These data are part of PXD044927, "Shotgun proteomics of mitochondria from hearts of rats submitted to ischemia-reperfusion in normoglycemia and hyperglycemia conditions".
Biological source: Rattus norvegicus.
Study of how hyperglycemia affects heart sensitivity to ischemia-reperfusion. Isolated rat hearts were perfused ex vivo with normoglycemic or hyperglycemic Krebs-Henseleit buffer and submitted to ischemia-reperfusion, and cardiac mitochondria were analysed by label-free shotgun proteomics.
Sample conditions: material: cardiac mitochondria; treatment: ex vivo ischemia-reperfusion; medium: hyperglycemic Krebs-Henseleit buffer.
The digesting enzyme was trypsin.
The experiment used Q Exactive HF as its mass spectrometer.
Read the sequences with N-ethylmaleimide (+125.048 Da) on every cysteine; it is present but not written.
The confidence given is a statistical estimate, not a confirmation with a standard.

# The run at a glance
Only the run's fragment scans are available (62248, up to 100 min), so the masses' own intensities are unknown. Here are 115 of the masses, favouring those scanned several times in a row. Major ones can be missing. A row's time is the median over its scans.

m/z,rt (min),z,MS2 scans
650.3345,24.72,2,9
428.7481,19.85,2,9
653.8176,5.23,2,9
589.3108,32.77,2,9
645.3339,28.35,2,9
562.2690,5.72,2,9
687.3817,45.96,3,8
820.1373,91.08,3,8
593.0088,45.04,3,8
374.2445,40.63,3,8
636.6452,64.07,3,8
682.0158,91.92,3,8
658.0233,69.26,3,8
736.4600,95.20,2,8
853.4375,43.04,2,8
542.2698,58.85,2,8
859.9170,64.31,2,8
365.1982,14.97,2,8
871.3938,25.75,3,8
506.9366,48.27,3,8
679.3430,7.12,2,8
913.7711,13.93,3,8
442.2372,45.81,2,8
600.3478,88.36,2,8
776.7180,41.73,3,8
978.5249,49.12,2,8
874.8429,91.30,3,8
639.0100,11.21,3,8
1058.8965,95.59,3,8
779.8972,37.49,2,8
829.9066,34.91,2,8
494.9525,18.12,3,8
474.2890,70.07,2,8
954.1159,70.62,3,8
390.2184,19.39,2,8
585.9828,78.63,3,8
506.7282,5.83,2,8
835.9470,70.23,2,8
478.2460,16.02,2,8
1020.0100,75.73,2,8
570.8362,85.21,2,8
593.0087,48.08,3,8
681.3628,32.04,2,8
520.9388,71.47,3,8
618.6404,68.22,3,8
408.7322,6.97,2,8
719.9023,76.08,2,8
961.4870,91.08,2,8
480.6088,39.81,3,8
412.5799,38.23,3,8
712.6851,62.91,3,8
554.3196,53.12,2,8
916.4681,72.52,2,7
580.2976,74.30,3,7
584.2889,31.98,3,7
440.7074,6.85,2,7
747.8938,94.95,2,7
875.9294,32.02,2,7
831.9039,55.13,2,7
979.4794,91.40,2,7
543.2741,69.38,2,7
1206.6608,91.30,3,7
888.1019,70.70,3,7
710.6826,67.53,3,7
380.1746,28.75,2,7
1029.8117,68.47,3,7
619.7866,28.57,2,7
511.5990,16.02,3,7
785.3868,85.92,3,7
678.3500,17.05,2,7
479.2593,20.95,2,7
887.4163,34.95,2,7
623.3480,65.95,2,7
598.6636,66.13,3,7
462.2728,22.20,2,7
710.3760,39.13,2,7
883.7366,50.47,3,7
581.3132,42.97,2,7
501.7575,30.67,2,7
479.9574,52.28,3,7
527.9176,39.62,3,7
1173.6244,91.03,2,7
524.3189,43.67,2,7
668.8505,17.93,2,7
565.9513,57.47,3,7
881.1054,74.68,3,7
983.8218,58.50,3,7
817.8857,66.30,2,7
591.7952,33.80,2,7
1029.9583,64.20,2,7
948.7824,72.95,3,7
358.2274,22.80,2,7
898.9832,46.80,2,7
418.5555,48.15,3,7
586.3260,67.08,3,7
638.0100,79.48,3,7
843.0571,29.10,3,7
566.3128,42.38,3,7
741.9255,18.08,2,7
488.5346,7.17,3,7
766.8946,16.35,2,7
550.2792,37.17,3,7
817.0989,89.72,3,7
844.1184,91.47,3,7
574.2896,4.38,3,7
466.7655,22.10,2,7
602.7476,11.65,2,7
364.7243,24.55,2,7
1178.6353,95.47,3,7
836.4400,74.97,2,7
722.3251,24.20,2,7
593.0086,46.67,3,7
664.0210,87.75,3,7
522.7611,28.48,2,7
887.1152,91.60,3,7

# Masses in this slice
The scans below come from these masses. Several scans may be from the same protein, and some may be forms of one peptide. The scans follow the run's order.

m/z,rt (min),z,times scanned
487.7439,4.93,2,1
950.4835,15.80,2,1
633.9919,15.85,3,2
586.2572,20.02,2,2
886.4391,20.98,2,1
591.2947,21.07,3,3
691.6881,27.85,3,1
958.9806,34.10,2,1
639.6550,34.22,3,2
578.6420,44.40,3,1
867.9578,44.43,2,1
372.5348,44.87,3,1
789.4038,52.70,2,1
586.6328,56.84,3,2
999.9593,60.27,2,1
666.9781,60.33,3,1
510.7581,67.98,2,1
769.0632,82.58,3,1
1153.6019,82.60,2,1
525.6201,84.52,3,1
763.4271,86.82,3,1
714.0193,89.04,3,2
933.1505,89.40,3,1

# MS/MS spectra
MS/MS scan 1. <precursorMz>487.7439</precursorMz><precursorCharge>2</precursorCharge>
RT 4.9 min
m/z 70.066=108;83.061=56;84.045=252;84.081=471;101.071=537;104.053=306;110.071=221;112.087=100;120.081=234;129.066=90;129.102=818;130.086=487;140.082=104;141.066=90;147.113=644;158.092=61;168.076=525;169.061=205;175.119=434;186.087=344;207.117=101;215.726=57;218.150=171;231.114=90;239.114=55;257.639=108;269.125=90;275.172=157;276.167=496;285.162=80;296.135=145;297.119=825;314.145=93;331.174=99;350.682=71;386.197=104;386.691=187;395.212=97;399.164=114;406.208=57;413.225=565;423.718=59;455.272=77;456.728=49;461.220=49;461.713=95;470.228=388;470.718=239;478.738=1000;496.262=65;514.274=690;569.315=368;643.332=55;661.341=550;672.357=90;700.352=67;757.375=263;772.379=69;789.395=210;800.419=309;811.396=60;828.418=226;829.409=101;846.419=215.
Identified fragments: 478.74 [prec-H2O++], 297.12 [b3-NH3], 514.27 [y4], 413.23 [y3], 661.34 [y5], 101.07 [a1], 168.08 [b2-H2O], 276.17 [y2], 175.12 [y1], 186.09 [b2], 84.05 [imm(Q-NH3)], 120.08 [imm(F)], 828.42 [y7-H2O], 110.07 [imm(H)], 846.42 [y7], 789.40 [y6], 169.06 [b2-NH3], 386.69 [y6-NH3++], 296.14 [b3-H2O], 257.64 [y4++], 386.20 [y6-H2O++], 112.09 [imm(R-NH3)], 331.17 [y5++], 395.21 [y3-H2O], 314.15 [b3], 772.38 [y6-NH3], 496.26 [y4-H2O], 158.09 [a2], 423.72 [y7++], 643.33 [y5-H2O], 239.11 [int(TH)], 461.22 [b4]
Assignment: QGQFTHTR
Confidence: 99%
Next best: none found
From: Ryanodine receptor 2 (Ryr2, B0LPN4)
Further peaks fit a co-eluting peptide: RVQANMGAK (2+, m/z 487.76): 147.11 [y1], 218.15 [y2], 275.17 [y3], 406.21 [y4], 455.27 [b4], 569.32 [b5], 700.35 [b6], 757.38 [b7]

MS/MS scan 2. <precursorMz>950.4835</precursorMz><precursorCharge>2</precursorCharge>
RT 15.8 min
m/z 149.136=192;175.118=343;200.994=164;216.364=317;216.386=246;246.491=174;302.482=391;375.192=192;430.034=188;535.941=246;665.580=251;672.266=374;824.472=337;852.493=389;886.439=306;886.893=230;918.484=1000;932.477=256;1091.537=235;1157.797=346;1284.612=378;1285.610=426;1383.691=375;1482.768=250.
Identified fragments: 918.48 [prec-CH4SO++], 1285.61 [y11 isotope], 1284.61 [y11], 1383.69 [y12], 175.12 [y1], 824.47 [y7], 886.44 [y16++], 1482.77 [y13], 375.19 [y3]
Assignment: KAAM(ox)VVSEEDHLKAEAR
Confidence: 90%
Next best: none found
From: Ryanodine receptor 2 (Ryr2, B0LPN4)

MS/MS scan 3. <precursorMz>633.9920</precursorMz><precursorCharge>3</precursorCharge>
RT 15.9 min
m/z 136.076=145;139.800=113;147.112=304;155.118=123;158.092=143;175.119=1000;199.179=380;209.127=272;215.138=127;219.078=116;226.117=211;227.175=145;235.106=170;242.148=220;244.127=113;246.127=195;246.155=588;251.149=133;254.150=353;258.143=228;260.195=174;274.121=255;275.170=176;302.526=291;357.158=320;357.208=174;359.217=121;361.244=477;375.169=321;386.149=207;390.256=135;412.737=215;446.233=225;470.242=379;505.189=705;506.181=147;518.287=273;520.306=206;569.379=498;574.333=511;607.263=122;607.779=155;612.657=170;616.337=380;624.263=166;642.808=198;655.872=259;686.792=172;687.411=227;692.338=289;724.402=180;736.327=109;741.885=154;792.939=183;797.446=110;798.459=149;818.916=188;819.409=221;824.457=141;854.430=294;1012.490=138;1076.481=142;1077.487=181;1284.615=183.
Same neutral mass as scan 2, at another charge and at about the same time. Shared peaks include that scan's y1, y7 and y11.
Identified fragments: 175.12 [y1], 246.16 [y2], 574.33 [y5], 616.34 [b6], 470.24 [y8++], 254.15 [b3-NH3], 854.43 [b16-H2O++], 692.34 [y12++], 687.41 [y6], 446.23 [y4], 819.41 [b15-NH3++], 412.74 [y7++], 642.81 [y11++], 818.92 [b15-H2O++], 1284.62 [y11], 1077.49 [b10 isotope], 612.66 [prec-CH4SO+++], 741.89 [y13++], 158.09 [y1-NH3], 1076.48 [b10], 824.46 [y7], 1012.49 [b10-CH4SO]
Assignment: KAAM(ox)VVSEEDHLKAEAR
Confidence: 99%
Next best: none found
From: Ryanodine receptor 2 (Ryr2, B0LPN4)

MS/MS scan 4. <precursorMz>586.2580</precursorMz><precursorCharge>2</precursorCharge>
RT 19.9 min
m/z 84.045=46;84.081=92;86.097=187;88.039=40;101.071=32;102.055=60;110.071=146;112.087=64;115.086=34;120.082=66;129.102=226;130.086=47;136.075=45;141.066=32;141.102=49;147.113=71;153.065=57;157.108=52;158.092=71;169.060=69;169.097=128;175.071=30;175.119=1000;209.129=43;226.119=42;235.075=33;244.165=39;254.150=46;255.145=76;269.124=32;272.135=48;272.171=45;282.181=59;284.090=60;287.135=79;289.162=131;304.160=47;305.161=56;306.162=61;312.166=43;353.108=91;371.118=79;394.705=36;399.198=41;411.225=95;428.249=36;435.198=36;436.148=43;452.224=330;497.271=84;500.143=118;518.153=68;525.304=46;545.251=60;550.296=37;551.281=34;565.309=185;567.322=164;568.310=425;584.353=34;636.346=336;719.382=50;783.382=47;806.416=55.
Identified fragments: 175.12 [y1], 636.35 [y5], 452.22 [y3], 86.10 [imm(L/I)], 565.31 [y4], 289.16 [y2], 371.12 [b4-H2O], 158.09 [y1-NH3], 169.06 [b2-H2O], 518.15 [b5-H2O], 112.09 [imm(R-NH3)], 102.06 [a1], 284.09 [b3-H2O], 806.42 [y7-CH4SO], 157.11 [y1-H2O], 719.38 [y6-CH4SO], 272.14 [y2-NH3], 783.38 [y6], 84.05 [imm(E-H2O)], 136.08 [imm(Y)], 88.04 [imm(D)], 435.20 [y3-NH3], 235.08 [int(SM(ox))]
Assignment: EGDSM(ox)ALYNR
Confidence: 99%
Next best: none found
From: Ryanodine receptor 2 (Ryr2, B0LPN4)

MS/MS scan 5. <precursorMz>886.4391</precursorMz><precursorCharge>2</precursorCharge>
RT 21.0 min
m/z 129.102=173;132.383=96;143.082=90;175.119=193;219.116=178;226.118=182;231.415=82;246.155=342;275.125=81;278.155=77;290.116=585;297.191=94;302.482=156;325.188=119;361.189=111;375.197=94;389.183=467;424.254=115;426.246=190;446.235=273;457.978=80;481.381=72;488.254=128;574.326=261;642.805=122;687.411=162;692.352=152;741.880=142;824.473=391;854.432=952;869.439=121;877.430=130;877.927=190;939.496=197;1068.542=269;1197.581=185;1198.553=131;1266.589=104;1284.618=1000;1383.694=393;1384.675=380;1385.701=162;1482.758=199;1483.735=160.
Relative to scan 2, the neutral mass is about 128.09 Da lighter. Recurring here: scan 2's y1, y3, y7, y11, y12 and y13.
Identified fragments: 1284.62 [y11], 854.43 [prec-CH4SO++], 290.12 [b3], 389.18 [b4], 1383.69 [y12], 824.47 [y7], 246.16 [y2], 446.24 [y4], 1068.54 [y9], 574.33 [y5], 1482.76 [y13], 939.50 [y8], 175.12 [y1], 877.93 [prec-NH3++], 1197.58 [y10], 226.12 [b3-CH4SO], 687.41 [y6], 692.35 [y12++], 741.88 [y13++], 1198.55 [b11], 877.43 [prec-H2O++], 488.25 [b5], 642.81 [y11++], 325.19 [b4-CH4SO], 424.25 [b5-CH4SO], 361.19 [a4], 1266.59 [y11-H2O], 375.20 [y3], 143.08 [b2]
Assignment: AAM(ox)VVSEEDHLKAEAR
Confidence: 99%
Next best: none found
From: Ryanodine receptor 2 (Ryr2, B0LPN4)

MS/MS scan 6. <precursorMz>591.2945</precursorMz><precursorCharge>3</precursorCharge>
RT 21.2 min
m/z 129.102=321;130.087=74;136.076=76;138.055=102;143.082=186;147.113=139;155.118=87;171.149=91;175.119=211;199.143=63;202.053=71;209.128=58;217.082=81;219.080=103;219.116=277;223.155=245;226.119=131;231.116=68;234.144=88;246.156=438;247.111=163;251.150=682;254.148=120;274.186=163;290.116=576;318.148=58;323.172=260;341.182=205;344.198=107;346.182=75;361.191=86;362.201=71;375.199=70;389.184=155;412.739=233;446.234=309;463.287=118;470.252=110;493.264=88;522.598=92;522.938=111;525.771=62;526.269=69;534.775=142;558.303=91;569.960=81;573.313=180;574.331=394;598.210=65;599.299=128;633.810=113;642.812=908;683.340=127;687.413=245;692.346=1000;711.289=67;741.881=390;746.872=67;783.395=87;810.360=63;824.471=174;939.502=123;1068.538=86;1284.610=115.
Same neutral mass as scan 5, in a different charge state and at about the same time. Shared peaks include that scan's y6, y7, y8, y9, y11, y11++, y12++ and y13++.
Identified fragments: 692.35 [y12++], 642.81 [y11++], 251.15 [int(HL)], 290.12 [b3], 246.16 [y2], 574.33 [y5], 741.88 [y13++], 446.23 [y4], 219.12 [int(M(ox)V-CO)], 223.16 [int(HL-CO)], 687.41 [y6], 412.74 [y7++], 175.12 [y1], 143.08 [b2], 824.47 [y7], 247.11 [int(M(ox)V)], 389.18 [b4], 534.78 [y9++], 226.12 [b3-CH4SO], 599.30 [y10++], 683.34 [y12-H2O++], 939.50 [y8], 1284.61 [y11], 633.81 [y11-H2O++], 470.25 [y8++], 219.08 [int(AM(ox))], 171.15 [int(VV-CO)], 361.19 [a4], 1068.54 [y9], 569.96 [prec-CH4SO+++], 217.08 [int(SE)], 346.18 [int(M(ox)VV)], 375.20 [y3], 526.27 [y9-H2O++ isotope], 199.14 [int(VV)], 525.77 [y9-H2O++], 318.15 [int(AM(ox)V)]
Assignment: AAM(ox)VVSEEDHLKAEAR
Confidence: 99%
Next best: none found
From: Ryanodine receptor 2 (Ryr2, B0LPN4)

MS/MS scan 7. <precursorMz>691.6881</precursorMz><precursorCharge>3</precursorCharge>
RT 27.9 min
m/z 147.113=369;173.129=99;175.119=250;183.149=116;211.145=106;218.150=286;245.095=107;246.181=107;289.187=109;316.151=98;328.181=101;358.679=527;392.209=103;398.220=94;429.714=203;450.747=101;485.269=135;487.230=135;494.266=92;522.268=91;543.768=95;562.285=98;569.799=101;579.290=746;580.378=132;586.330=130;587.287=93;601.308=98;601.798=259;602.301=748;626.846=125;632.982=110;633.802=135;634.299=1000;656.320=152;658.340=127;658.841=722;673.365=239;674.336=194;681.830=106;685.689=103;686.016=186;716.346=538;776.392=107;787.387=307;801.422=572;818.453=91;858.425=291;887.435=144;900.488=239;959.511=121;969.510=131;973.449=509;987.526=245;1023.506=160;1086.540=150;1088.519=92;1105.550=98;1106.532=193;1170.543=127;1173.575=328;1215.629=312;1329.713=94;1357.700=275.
Identified fragments: 579.29 [y5], 801.42 [b7], 716.35 [y6], 358.68 [y6++], 973.45 [y9], 1173.58 [y11], 1215.63 [b11], 787.39 [y7], 858.43 [y8], 1357.70 [b13], 175.12 [y1], 987.53 [b9], 900.49 [b8], 673.37 [b6], 429.71 [y8++], 686.02 [prec-NH3+++], 1086.54 [y10], 487.23 [y9++], 969.51 [b9-H2O], 586.33 [b5], 776.39 [b15++], 392.21 [b7-H2O++], 685.69 [prec-H2O+++], 328.18 [b6-H2O++], 450.75 [b8++], 316.15 [int(SID)], 543.77 [y10++], 1329.71 [a13], 587.29 [y11++], 494.27 [b9++], 522.27 [y4]
Assignment: RISQTSQVSIDAAHGYSPR
Confidence: 99%
Next best: none found
From: Ryanodine receptor 2 (Ryr2, B0LPN4)

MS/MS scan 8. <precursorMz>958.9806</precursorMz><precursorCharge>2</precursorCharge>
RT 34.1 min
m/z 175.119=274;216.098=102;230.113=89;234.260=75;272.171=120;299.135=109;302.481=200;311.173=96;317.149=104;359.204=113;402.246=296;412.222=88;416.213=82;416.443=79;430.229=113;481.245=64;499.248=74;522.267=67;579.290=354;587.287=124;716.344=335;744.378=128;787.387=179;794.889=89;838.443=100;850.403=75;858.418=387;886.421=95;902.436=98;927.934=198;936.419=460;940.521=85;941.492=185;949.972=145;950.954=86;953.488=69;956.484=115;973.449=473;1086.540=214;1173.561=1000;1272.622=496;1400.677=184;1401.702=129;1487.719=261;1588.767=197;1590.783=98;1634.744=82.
Compared with scan 7, the neutral mass is about 156.10 Da lighter. The peaks in common include scan 7's y5, y6, y7, y8, y9, y10, y11 and y11++. Shifted by that mass: that scan's b5 to 430.23 (b4 here), b8 to 744.38 (b7 here).
Identified fragments: 1173.56 [y11], 1272.62 [y12], 973.45 [y9], 858.42 [y8], 579.29 [y5], 716.34 [y6], 175.12 [y1], 1487.72 [y14], 1086.54 [y10], 1588.77 [y15], 1400.68 [y13], 787.39 [y7], 949.97 [prec-H2O++], 744.38 [b7], 587.29 [y11++], 272.17 [y2], 430.23 [b4], 359.20 [y3], 216.10 [int(SQ)], 902.44 [y17++], 311.17 [b3-H2O], 230.11 [int(QT)], 794.89 [y15++], 412.22 [b4-H2O], 416.21 [int(TSQV)], 850.40 [y16-NH3++], 499.25 [b5-H2O], 522.27 [y4]
Assignment: ISQTSQVSIDAAHGYSPR
Confidence: 99%
Next best: none found
From: Ryanodine receptor 2 (Ryr2, B0LPN4)

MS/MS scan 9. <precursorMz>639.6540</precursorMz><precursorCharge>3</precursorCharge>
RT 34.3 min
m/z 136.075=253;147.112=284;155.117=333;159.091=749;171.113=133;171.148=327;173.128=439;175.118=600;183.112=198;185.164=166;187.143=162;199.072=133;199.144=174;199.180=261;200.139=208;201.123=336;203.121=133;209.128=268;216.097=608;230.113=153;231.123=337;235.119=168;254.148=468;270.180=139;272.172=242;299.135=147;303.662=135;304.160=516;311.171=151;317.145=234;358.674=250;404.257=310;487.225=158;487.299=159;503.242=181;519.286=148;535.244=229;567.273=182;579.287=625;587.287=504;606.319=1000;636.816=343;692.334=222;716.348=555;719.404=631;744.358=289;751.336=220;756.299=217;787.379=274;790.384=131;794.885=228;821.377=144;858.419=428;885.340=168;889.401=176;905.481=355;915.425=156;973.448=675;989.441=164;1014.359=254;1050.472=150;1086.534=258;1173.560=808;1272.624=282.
The same neutral mass as scan 8, in a different charge state and at about the same time. Shared peaks include that scan's y7, y8, y9, y10, y11, y11++, y12 and y15++.
Identified fragments: 1173.56 [y11], 973.45 [y9], 579.29 [y5], 216.10 [int(SQ)], 175.12 [y1], 716.35 [y6], 587.29 [y11++], 173.13 [a2], 858.42 [y8], 636.82 [y12++], 201.12 [b2], 744.36 [y14++], 1272.62 [y12], 787.38 [y7], 1086.53 [y10], 136.08 [imm(Y)], 358.67 [y6++], 272.17 [y2], 317.15 [int(SQT)], 794.89 [y15++], 692.33 [y13-NH3++], 183.11 [b2-H2O], 487.23 [y9++], 230.11 [int(QT)], 311.17 [b3-H2O], 299.14 [int(SQT-H2O)]
Assignment: ISQTSQVSIDAAHGYSPR
Confidence: 99%
Next best: none found
From: Ryanodine receptor 2 (Ryr2, B0LPN4)
Further peaks fit a co-eluting peptide: M(ox)HEDINEEWISDKTR (3+, m/z 640.29): 404.26 [y3], 519.29 [y4], 606.32 [y5], 719.40 [y6], 756.30 [b6], 885.34 [b7], 905.48 [y7]

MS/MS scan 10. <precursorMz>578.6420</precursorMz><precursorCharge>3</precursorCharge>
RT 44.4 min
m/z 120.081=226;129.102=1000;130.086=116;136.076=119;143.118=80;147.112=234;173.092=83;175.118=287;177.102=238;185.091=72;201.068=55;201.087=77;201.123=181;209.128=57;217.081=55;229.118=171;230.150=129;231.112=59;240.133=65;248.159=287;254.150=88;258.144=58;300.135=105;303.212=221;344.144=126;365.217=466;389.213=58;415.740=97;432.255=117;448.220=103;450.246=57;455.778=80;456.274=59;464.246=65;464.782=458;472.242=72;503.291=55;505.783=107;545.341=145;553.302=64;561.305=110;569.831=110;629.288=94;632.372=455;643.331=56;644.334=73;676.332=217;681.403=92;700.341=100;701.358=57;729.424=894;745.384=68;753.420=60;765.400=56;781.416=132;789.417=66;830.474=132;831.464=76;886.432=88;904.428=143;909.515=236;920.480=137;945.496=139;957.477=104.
Identified fragments: 729.42 [y6], 365.22 [y6++], 632.37 [y5], 175.12 [y1], 177.10 [a2], 120.08 [imm(F)], 303.21 [y2], 676.33 [b6], 201.12 [int(SI)], 229.12 [int(DL)], 545.34 [y4], 904.43 [b8], 945.50 [y8], 830.47 [y7], 230.15 [int(EK-CO)], 344.14 [int(DLD)], 432.26 [y3], 561.31 [b5], 448.22 [b4], 415.74 [y7++], 886.43 [b8-H2O], 472.24 [int(KDLD)], 185.09 [int(PS)], 789.42 [b7], 464.25 [y8-H2O++], 240.13 [int(EK-H2O)], 258.14 [int(EK)], 701.36 [y12++], 643.33 [b12-NH3++], 765.40 [y13++], 217.08 [int(DT)]
Assignment: GFKDLDLDTPSIEKR
Confidence: 99%
Next best: none found
From: Ryanodine receptor 2 (Ryr2, B0LPN4)

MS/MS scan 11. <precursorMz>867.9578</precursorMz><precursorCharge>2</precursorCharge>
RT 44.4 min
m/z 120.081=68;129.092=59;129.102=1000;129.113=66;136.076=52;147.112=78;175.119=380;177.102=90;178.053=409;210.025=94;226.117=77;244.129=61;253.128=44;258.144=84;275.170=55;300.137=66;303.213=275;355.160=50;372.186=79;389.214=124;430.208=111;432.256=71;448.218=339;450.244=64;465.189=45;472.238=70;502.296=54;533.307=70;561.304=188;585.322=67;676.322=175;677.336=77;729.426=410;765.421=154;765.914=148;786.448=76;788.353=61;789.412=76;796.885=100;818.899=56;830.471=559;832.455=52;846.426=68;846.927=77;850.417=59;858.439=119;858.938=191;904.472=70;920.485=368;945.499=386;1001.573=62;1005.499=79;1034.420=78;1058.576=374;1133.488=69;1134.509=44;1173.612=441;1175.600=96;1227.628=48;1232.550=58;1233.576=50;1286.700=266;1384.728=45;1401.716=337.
Identified fragments: 830.47 [y7], 1173.61 [y10], 729.43 [y6], 945.50 [y8], 175.12 [y1], 1058.58 [y9], 448.22 [b4], 1401.72 [y12], 303.21 [y2], 1286.70 [y11], 858.94 [prec-NH3++], 561.30 [b5], 676.32 [b6], 765.42 [y13++], 858.44 [prec-H2O++], 430.21 [b4-H2O], 177.10 [a2], 258.14 [int(EK)], 1005.50 [b9], 789.41 [b7], 432.26 [y3], 533.31 [a5], 472.24 [int(KDLD)], 120.08 [imm(F)], 129.11 [imm(R)], 244.13 [int(KD)]
Assignment: GFKDLDLDTPSIEKR at M+1
Confidence: 99%
Next best: none found
From: Ryanodine receptor 2 (Ryr2, B0LPN4)

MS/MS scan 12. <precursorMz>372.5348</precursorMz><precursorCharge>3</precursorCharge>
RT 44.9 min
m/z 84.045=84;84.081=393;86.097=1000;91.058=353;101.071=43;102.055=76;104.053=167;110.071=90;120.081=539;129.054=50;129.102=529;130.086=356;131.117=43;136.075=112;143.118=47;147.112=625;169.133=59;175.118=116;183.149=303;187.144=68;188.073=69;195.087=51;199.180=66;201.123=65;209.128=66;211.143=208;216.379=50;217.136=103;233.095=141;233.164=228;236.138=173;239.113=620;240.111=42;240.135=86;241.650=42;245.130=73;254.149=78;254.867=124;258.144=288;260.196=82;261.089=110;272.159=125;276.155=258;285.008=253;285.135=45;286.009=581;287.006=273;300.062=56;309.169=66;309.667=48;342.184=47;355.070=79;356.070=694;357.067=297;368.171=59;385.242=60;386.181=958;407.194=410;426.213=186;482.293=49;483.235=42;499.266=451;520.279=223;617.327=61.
Identified fragments: 86.10 [imm(L/I)], 386.18 [b3], 147.11 [y1], 239.11 [b2], 120.08 [imm(F)], 129.10 [y1-H2O], 499.27 [b4], 407.19 [y3], 84.08 [imm(K-NH3)], 130.09 [y1-NH3], 183.15 [int(LP-CO)], 258.14 [y2-H2O], 276.16 [y2], 520.28 [y4], 211.14 [int(LP)], 104.05 [imm(M)], 233.10 [int(ME-CO)], 261.09 [int(ME)], 217.14 [int(LM-CO)], 110.07 [imm(H)], 84.05 [imm(E-H2O)], 102.06 [imm(E)], 245.13 [int(LM)], 309.17 [y5++], 617.33 [y5], 368.17 [b3-H2O], 342.18 [int(PLM)], 285.14 [int(HF)]
Assignment: THFLPLMEK
Confidence: 99%
Next best: none found
From: Ryanodine receptor 2 (Ryr2, B0LPN4)

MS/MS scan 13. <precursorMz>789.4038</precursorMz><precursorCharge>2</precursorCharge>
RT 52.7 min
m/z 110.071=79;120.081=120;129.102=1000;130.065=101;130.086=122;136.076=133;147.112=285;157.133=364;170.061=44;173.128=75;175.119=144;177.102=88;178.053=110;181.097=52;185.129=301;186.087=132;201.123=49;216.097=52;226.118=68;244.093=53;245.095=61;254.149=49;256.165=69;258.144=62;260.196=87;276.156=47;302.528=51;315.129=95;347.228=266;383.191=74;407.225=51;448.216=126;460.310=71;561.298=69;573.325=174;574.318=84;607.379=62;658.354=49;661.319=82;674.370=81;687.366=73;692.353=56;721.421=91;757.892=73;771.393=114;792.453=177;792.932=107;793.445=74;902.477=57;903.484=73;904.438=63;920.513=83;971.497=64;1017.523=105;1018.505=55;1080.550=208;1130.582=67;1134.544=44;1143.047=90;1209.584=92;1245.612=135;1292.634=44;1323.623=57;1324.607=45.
Relative to scan 10, the neutral mass is about 156.11 Da lighter. The peaks in common include scan 10's b4, b5 and b8. Shifted by that mass: scan 10's y6 to 573.33 (y5 here), y7 to 674.37 (y6 here).
Identified fragments: 129.10 [y1-H2O], 147.11 [y1], 573.33 [y5], 1245.61 [y11], 448.22 [b4], 130.09 [y1-NH3], 120.08 [imm(F)], 771.39 [b7-H2O], 1017.52 [y9], 177.10 [a2], 674.37 [y6], 687.37 [y12++], 561.30 [b5], 1130.58 [y10], 904.44 [b8], 258.14 [y2-H2O], 902.48 [y8], 276.16 [y2]
Assignment: GFKDLDLDTPSIEK
Confidence: 99%
Next best: none found
From: Ryanodine receptor 2 (Ryr2, B0LPN4)

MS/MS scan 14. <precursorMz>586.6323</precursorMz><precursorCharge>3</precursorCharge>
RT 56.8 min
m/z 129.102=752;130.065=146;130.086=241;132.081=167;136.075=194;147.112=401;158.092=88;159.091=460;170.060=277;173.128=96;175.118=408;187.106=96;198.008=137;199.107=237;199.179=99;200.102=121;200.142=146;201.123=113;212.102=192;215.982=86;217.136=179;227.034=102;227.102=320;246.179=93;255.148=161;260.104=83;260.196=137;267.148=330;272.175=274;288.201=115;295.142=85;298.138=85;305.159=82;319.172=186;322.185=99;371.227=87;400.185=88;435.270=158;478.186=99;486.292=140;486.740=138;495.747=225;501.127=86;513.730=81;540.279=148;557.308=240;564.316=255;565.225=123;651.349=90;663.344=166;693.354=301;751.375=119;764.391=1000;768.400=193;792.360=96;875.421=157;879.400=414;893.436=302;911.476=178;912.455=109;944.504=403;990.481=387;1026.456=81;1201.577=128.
Identified fragments: 764.39 [y6], 159.09 [imm(W)], 175.12 [y1], 990.48 [y8], 227.10 [int(EP)], 893.44 [y7], 693.35 [y5], 272.18 [a2], 564.32 [y4], 557.31 [b4], 199.11 [int(EP-CO)], 495.75 [y8++], 768.40 [b6], 212.10 [int(PN)], 319.17 [b5-NH3++], 435.27 [y3], 875.42 [y7-H2O], 540.28 [b4-NH3], 486.74 [y8-H2O++], 1201.58 [y10], 751.38 [b6-NH3], 322.19 [y2], 158.09 [y1-NH3], 371.23 [int(LKE)], 298.14 [int(PEA)], 305.16 [y2-NH3]
Assignment: WLKEPNPEAEELFR
Confidence: 99%
Next best: none found
From: Ryanodine receptor 2 (Ryr2, B0LPN4)

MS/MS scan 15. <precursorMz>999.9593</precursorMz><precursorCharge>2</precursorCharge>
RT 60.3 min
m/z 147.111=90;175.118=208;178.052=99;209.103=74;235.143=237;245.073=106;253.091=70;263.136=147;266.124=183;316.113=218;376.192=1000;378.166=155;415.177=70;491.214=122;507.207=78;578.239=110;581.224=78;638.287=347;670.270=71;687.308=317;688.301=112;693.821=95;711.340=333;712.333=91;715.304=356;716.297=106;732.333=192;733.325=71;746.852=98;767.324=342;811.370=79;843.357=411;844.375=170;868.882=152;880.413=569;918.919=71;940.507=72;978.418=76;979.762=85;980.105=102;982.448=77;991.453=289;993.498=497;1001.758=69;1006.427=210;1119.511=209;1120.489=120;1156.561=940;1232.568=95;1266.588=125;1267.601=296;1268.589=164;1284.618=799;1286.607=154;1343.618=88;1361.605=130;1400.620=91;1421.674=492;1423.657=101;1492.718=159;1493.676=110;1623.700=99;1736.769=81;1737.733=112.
Identified fragments: 376.19 [y4], 1156.56 [y10], 1284.62 [y11], 880.41 [y8], 993.50 [y9], 1421.67 [y12], 843.36 [b7], 715.30 [b6], 638.29 [y6], 767.32 [y7], 711.34 [y12++], 687.31 [a6], 1267.60 [y11-NH3], 991.45 [prec-NH3++], 235.14 [a2], 316.11 [int(DEA)], 1006.43 [b8], 1119.51 [b9], 175.12 [y1], 266.12 [int(HQ)], 1492.72 [y13], 378.17 [b3], 868.88 [y15++], 263.14 [b2], 1266.59 [y11-H2O], 491.21 [y5], 578.24 [b5], 245.07 [int(DE)], 746.85 [y13++], 1343.62 [b11-H2O], 1736.77 [y15], 811.37 [y14++], 507.21 [b4], 209.10 [int(AH)]
Assignment: YVDEAHQYILEFDGGSR
Confidence: 99%
Next best: none found
From: Ryanodine receptor 2 (Ryr2, B0LPN4)

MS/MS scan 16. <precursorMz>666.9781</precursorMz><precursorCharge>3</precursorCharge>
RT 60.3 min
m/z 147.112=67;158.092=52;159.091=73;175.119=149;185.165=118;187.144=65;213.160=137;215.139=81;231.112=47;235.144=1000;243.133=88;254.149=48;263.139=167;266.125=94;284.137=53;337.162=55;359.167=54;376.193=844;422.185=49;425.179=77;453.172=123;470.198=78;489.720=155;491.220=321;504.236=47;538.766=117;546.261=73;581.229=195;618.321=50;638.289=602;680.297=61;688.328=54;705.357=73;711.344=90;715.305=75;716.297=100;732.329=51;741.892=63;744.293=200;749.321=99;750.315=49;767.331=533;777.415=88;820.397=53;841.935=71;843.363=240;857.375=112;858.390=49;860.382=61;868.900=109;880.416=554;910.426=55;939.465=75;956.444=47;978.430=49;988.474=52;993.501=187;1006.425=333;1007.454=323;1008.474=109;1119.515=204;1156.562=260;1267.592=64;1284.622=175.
The same neutral mass as scan 15, at another charge and at about the same time. Recurring here: that scan's y6, y7, y8, y9, y10, y11, y12++ and y15++.
Identified fragments: 235.14 [a2], 376.19 [y4], 638.29 [y6], 880.42 [y8], 767.33 [y7], 1006.43 [b8], 491.22 [y5], 1156.56 [y10], 843.36 [b7], 1119.52 [b9], 993.50 [y9], 1284.62 [y11], 263.14 [b2], 175.12 [y1], 453.17 [int(DEAH)], 868.90 [y15++], 749.32 [y7-H2O], 266.13 [int(HQ)], 711.34 [y12++], 243.13 [int(LE)], 215.14 [int(LE-CO)], 715.31 [b6], 1267.59 [y11-NH3], 860.38 [b15-H2O++], 337.16 [int(AHQ)], 359.17 [y4-NH3], 158.09 [y1-NH3], 422.19 [b7++], 978.43 [a8]
Assignment: YVDEAHQYILEFDGGSR
Confidence: 99%
Next best: none found
From: Ryanodine receptor 2 (Ryr2, B0LPN4)

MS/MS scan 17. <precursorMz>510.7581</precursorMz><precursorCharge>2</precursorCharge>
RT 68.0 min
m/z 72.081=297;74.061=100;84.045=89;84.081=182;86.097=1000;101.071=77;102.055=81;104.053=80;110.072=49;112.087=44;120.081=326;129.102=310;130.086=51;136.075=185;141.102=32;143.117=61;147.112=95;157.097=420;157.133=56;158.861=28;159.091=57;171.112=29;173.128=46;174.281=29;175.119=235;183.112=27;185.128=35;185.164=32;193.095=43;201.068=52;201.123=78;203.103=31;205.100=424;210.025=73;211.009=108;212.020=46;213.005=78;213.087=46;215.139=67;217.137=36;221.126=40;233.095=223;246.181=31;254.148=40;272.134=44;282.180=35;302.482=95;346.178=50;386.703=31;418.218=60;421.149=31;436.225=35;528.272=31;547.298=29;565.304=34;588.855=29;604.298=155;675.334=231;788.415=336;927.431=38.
Identified fragments: 86.10 [imm(L/I)], 205.10 [a2], 788.42 [y6], 175.12 [y1], 675.33 [y5], 233.10 [b2], 604.30 [y4], 74.06 [a1], 104.05 [imm(M)], 418.22 [y3], 159.09 [imm(W)], 157.13 [int(LA-CO)], 346.18 [b3], 112.09 [imm(R-NH3)], 185.13 [int(LA)]
Assignment: TMLAWGWR
Confidence: 99%
Next best: none found
From: Ryanodine receptor 2 (Ryr2, B0LPN4)

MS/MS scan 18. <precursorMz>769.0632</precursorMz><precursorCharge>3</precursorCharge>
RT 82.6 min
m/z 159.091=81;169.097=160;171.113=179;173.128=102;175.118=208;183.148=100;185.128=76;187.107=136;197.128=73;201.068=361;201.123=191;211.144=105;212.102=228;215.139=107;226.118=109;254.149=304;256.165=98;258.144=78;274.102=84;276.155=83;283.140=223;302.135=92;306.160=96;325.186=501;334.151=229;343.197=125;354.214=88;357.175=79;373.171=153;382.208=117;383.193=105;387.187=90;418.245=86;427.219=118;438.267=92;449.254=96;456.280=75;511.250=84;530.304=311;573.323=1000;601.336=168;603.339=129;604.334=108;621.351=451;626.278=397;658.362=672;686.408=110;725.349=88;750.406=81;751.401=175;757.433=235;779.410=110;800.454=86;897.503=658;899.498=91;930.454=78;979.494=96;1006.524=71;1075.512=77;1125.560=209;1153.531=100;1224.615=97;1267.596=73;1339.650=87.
Identified fragments: 573.32 [y5], 897.50 [y8], 325.19 [b4-H2O], 626.28 [int(PANVED)], 283.14 [int(PAN)], 1125.56 [y9], 343.20 [b4], 427.22 [int(PSLE)], 382.21 [int(PANV)], 686.41 [y6], 256.17 [b3], 1224.62 [y10], 449.25 [y8++], 438.27 [b5-H2O], 1339.65 [y11], 800.45 [y7], 511.25 [int(PANVE)], 276.16 [y2], 258.14 [y2-H2O], 456.28 [b5]
Assignment: AALSLPANVEDVCPNIPSLEK
Confidence: 99%
Next best: none found
From: Ryanodine receptor 2 (Ryr2, B0LPN4)

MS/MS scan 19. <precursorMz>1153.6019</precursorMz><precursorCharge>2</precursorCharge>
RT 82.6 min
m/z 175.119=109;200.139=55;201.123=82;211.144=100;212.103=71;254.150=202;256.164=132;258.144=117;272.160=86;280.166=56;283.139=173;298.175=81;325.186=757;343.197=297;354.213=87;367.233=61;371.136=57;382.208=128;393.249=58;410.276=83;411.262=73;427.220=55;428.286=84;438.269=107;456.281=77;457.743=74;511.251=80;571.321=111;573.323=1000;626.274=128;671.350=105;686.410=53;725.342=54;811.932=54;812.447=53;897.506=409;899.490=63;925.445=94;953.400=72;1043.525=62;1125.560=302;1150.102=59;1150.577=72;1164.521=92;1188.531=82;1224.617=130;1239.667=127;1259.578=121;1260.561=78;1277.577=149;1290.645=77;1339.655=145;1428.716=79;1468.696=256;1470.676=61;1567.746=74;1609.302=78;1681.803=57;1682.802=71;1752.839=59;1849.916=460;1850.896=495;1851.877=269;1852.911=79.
Identified fragments: 573.32 [y5], 325.19 [b4-H2O], 1849.92 [y16], 897.51 [y8], 1125.56 [y9], 343.20 [b4], 1468.70 [y12], 254.15 [int(ALS-H2O)], 283.14 [int(PAN)], 1339.66 [y11], 256.16 [b3], 1224.62 [y10], 382.21 [int(PANV)], 626.27 [int(PANVED)], 258.14 [y2-H2O], 438.27 [b5-H2O], 211.14 [int(LP)], 925.45 [y16++], 272.16 [int(ALS)], 428.29 [a5], 201.12 [int(LS)], 298.18 [int(SLP)], 511.25 [int(PANVE)], 456.28 [b5], 1567.75 [y13], 411.26 [int(LSLP)], 212.10 [int(PN)], 1682.80 [y14 isotope], 1752.84 [y15], 1681.80 [y14], 280.17 [int(SLP-H2O)], 427.22 [int(PSLE)], 686.41 [y6]
Assignment: AALSLPANVEDVCPNIPSLEK at M+1
Confidence: 99%
Next best: none found
From: Ryanodine receptor 2 (Ryr2, B0LPN4)

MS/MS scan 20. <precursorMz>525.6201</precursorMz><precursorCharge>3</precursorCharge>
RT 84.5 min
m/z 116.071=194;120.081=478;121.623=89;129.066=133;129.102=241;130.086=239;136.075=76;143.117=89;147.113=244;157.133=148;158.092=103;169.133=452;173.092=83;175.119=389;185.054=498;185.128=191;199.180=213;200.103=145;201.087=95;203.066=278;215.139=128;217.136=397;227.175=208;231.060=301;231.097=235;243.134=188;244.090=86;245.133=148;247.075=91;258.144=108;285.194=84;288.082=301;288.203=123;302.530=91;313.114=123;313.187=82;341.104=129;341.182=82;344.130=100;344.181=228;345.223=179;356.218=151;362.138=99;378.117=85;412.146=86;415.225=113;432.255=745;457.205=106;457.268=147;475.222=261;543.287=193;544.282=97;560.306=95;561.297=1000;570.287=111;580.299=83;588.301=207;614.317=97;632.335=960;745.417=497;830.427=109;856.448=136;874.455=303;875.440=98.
Identified fragments: 561.30 [y5], 632.34 [y6], 432.26 [y4], 745.42 [y7], 217.14 [a2], 175.12 [y1], 874.46 [y8], 475.22 [b4], 231.10 [int(TE)], 344.18 [int(TEI)], 199.18 [int(II-CO)], 227.18 [int(II)], 588.30 [b5], 543.29 [y5-H2O], 185.13 [int(LA)], 243.13 [int(EI)], 345.22 [y3], 356.22 [int(EII)], 245.13 [b2], 157.13 [int(LA-CO)], 856.45 [y8-H2O], 215.14 [int(EI-CO)], 288.20 [y2], 415.23 [y4-NH3], 570.29 [b5-H2O], 830.43 [b7], 258.14 [int(SGI)], 457.21 [b4-H2O], 158.09 [y1-NH3], 362.14 [int(MTE)], 614.32 [y6-H2O], 201.09 [int(AE)], 560.31 [a5], 173.09 [int(AE-CO)]
Assignment: LMTEIIELAESGIR
Confidence: 99%
Next best: none found
From: Ryanodine receptor 2 (Ryr2, B0LPN4)

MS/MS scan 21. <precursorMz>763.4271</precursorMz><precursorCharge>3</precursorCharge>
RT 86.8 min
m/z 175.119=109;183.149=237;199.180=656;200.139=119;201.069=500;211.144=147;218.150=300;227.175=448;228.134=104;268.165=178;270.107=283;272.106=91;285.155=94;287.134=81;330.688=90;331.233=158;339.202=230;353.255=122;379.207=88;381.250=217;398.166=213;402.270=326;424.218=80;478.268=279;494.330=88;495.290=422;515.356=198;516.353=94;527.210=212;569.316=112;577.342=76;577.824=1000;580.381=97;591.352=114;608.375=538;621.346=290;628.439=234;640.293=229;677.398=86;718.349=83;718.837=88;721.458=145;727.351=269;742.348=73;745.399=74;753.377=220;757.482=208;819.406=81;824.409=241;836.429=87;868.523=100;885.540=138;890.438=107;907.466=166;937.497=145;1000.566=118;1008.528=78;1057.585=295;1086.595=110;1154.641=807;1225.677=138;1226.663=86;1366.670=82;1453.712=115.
Identified fragments: 577.82 [y11++], 1154.64 [y11], 199.18 [a2], 608.38 [int(PIGLNI)], 227.18 [b2], 495.29 [int(PIGLN)], 402.27 [y4], 218.15 [y2], 1057.59 [y10], 270.11 [int(PGD)], 183.15 [int(LP-CO)], 628.44 [y6], 640.29 [int(PGDQEL)], 381.25 [int(LPIG)], 398.17 [int(PGDQ)], 527.21 [int(PGDQE)], 757.48 [y7], 515.36 [y5], 268.17 [int(PIG)], 331.23 [y3], 211.14 [int(LP)], 721.46 [b7], 885.54 [y8], 1225.68 [y12], 200.14 [y2-H2O], 1000.57 [y9], 569.32 [y11-NH3++], 228.13 [int(LN)], 285.16 [int(GLN)], 494.33 [b5]
Assignment: LLPIGLNICAPGDQELIALAK at M+1
Confidence: 90%
Next best: none found
From: Ryanodine receptor 2 (Ryr2, B0LPN4)

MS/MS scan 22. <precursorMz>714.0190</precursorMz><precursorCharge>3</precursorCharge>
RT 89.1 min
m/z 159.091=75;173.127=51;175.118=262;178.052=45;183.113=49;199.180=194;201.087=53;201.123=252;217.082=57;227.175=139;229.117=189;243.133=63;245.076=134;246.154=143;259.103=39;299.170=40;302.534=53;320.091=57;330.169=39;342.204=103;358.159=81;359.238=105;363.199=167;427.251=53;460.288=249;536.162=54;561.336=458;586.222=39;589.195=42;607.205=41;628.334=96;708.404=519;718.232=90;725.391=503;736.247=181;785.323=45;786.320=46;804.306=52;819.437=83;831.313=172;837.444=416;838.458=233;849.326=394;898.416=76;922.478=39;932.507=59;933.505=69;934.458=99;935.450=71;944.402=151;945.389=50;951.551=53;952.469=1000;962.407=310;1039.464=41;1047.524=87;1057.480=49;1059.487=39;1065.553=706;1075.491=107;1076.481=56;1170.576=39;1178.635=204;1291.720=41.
Identified fragments: 952.47 [y8], 1065.55 [y9], 708.40 [y6], 561.34 [y5], 837.44 [y7], 849.33 [b8], 962.41 [b9], 175.12 [y1], 201.12 [int(LD-CO)], 460.29 [y4], 1178.64 [y10], 199.18 [int(LL-CO)], 229.12 [int(LD)], 736.25 [b7], 831.31 [b8-H2O], 944.40 [b9-H2O], 246.15 [y2], 227.18 [int(LL)], 245.08 [int(DE)], 1075.49 [b10], 359.24 [y3], 342.20 [int(ILD)], 934.46 [y8-H2O], 718.23 [b7-H2O], 819.44 [y7-H2O], 358.16 [int(LDE)], 898.42 [b9-CH4SO], 935.45 [y8-NH3], 243.13 [int(EL)], 320.09 [b3], 217.08 [int(SE)], 536.16 [b5], 427.25 [int(AELL)], 201.09 [int(EA)], 1057.48 [b10-H2O], 786.32 [b8-CH4SO isotope], 785.32 [b8-CH4SO], 589.20 [b6-H2O], 1291.72 [y11], 607.21 [b6], 1170.58 [b11-H2O]
Assignment: GDM(ox)SEAELLILDEFTTLAR
Confidence: 99%
Next best: none found
From: Ryanodine receptor 2 (Ryr2, B0LPN4)

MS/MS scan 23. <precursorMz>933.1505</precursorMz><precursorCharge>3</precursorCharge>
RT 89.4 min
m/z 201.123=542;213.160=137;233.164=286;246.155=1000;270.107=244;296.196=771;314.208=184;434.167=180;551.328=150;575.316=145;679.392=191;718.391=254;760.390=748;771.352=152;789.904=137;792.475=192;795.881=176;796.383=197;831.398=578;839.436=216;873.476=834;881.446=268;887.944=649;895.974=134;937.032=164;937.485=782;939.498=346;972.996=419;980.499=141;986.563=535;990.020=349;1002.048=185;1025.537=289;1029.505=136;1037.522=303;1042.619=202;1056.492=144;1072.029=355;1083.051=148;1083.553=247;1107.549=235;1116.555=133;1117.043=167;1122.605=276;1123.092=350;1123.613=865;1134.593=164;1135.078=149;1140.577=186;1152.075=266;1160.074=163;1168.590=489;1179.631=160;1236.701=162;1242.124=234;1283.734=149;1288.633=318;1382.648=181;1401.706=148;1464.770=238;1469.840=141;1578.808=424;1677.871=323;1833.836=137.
Identified fragments: 246.16 [y2], 1123.61 [y10], 873.48 [y8], 296.20 [b3-H2O], 760.39 [y7], 201.12 [b2], 986.56 [y9], 1168.59 [y21++], 1578.81 [y13], 990.02 [y17++], 939.50 [y16++], 1677.87 [y14], 1025.54 [y18++], 1083.55 [y19++ isotope], 1464.77 [y12], 1242.12 [y22++], 839.44 [y14++], 314.21 [b3], 434.17 [int(FGND)], 1160.07 [y21-NH3++], 1236.70 [y11], 1083.05 [y19++], 575.32 [y5], 213.16 [int(IV)], 789.90 [y13++], 895.97 [y15++]
Assignment: ISLFGNDATSIVNCLHILGQTLDAR at M+1
Confidence: 99%
Next best: none found
From: Ryanodine receptor 2 (Ryr2, B0LPN4)

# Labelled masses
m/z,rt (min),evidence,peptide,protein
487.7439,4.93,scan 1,QGQFTHTR,Ryr2
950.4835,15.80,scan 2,KAAM(ox)VVSEEDHLKAEAR,Ryr2
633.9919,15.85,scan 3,KAAM(ox)VVSEEDHLKAEAR,Ryr2
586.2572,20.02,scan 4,EGDSM(ox)ALYNR,Ryr2
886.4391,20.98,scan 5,AAM(ox)VVSEEDHLKAEAR,Ryr2
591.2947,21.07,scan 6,AAM(ox)VVSEEDHLKAEAR,Ryr2
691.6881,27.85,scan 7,RISQTSQVSIDAAHGYSPR,Ryr2
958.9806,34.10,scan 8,ISQTSQVSIDAAHGYSPR,Ryr2
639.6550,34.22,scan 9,ISQTSQVSIDAAHGYSPR,Ryr2
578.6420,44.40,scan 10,GFKDLDLDTPSIEKR,Ryr2
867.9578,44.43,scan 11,GFKDLDLDTPSIEKR at M+1,Ryr2
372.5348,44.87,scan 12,THFLPLMEK,Ryr2
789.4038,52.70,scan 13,GFKDLDLDTPSIEK,Ryr2
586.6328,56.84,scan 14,WLKEPNPEAEELFR,Ryr2
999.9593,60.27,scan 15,YVDEAHQYILEFDGGSR,Ryr2
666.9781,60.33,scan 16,YVDEAHQYILEFDGGSR,Ryr2
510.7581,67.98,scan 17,TMLAWGWR,Ryr2
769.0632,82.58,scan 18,AALSLPANVEDVCPNIPSLEK,Ryr2
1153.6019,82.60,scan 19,AALSLPANVEDVCPNIPSLEK at M+1,Ryr2
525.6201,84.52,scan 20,LMTEIIELAESGIR,Ryr2
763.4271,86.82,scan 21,LLPIGLNICAPGDQELIALAK at M+1,Ryr2
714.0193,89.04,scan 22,GDM(ox)SEAELLILDEFTTLAR,Ryr2
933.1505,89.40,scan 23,ISLFGNDATSIVNCLHILGQTLDAR at M+1,Ryr2

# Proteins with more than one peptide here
- Scans 1, 2, 3, 4, 5, 6, 7, 8, 9, 10, 11, 12, 13, 14, 15, 16, 17, 18, 19, 20, 21, 22 and 23: 17 peptides of Ryanodine receptor 2 (Ryr2, B0LPN4). These scans cover residues 2773-2780, 2786-2795, 2798-2816, 2898-2912, 2924-2940, 3011-3035, 3069-3076, 3185-3219, 3309-3317, 3321-3356, 3376-3389 and 3465-3485 of its 4955 residues.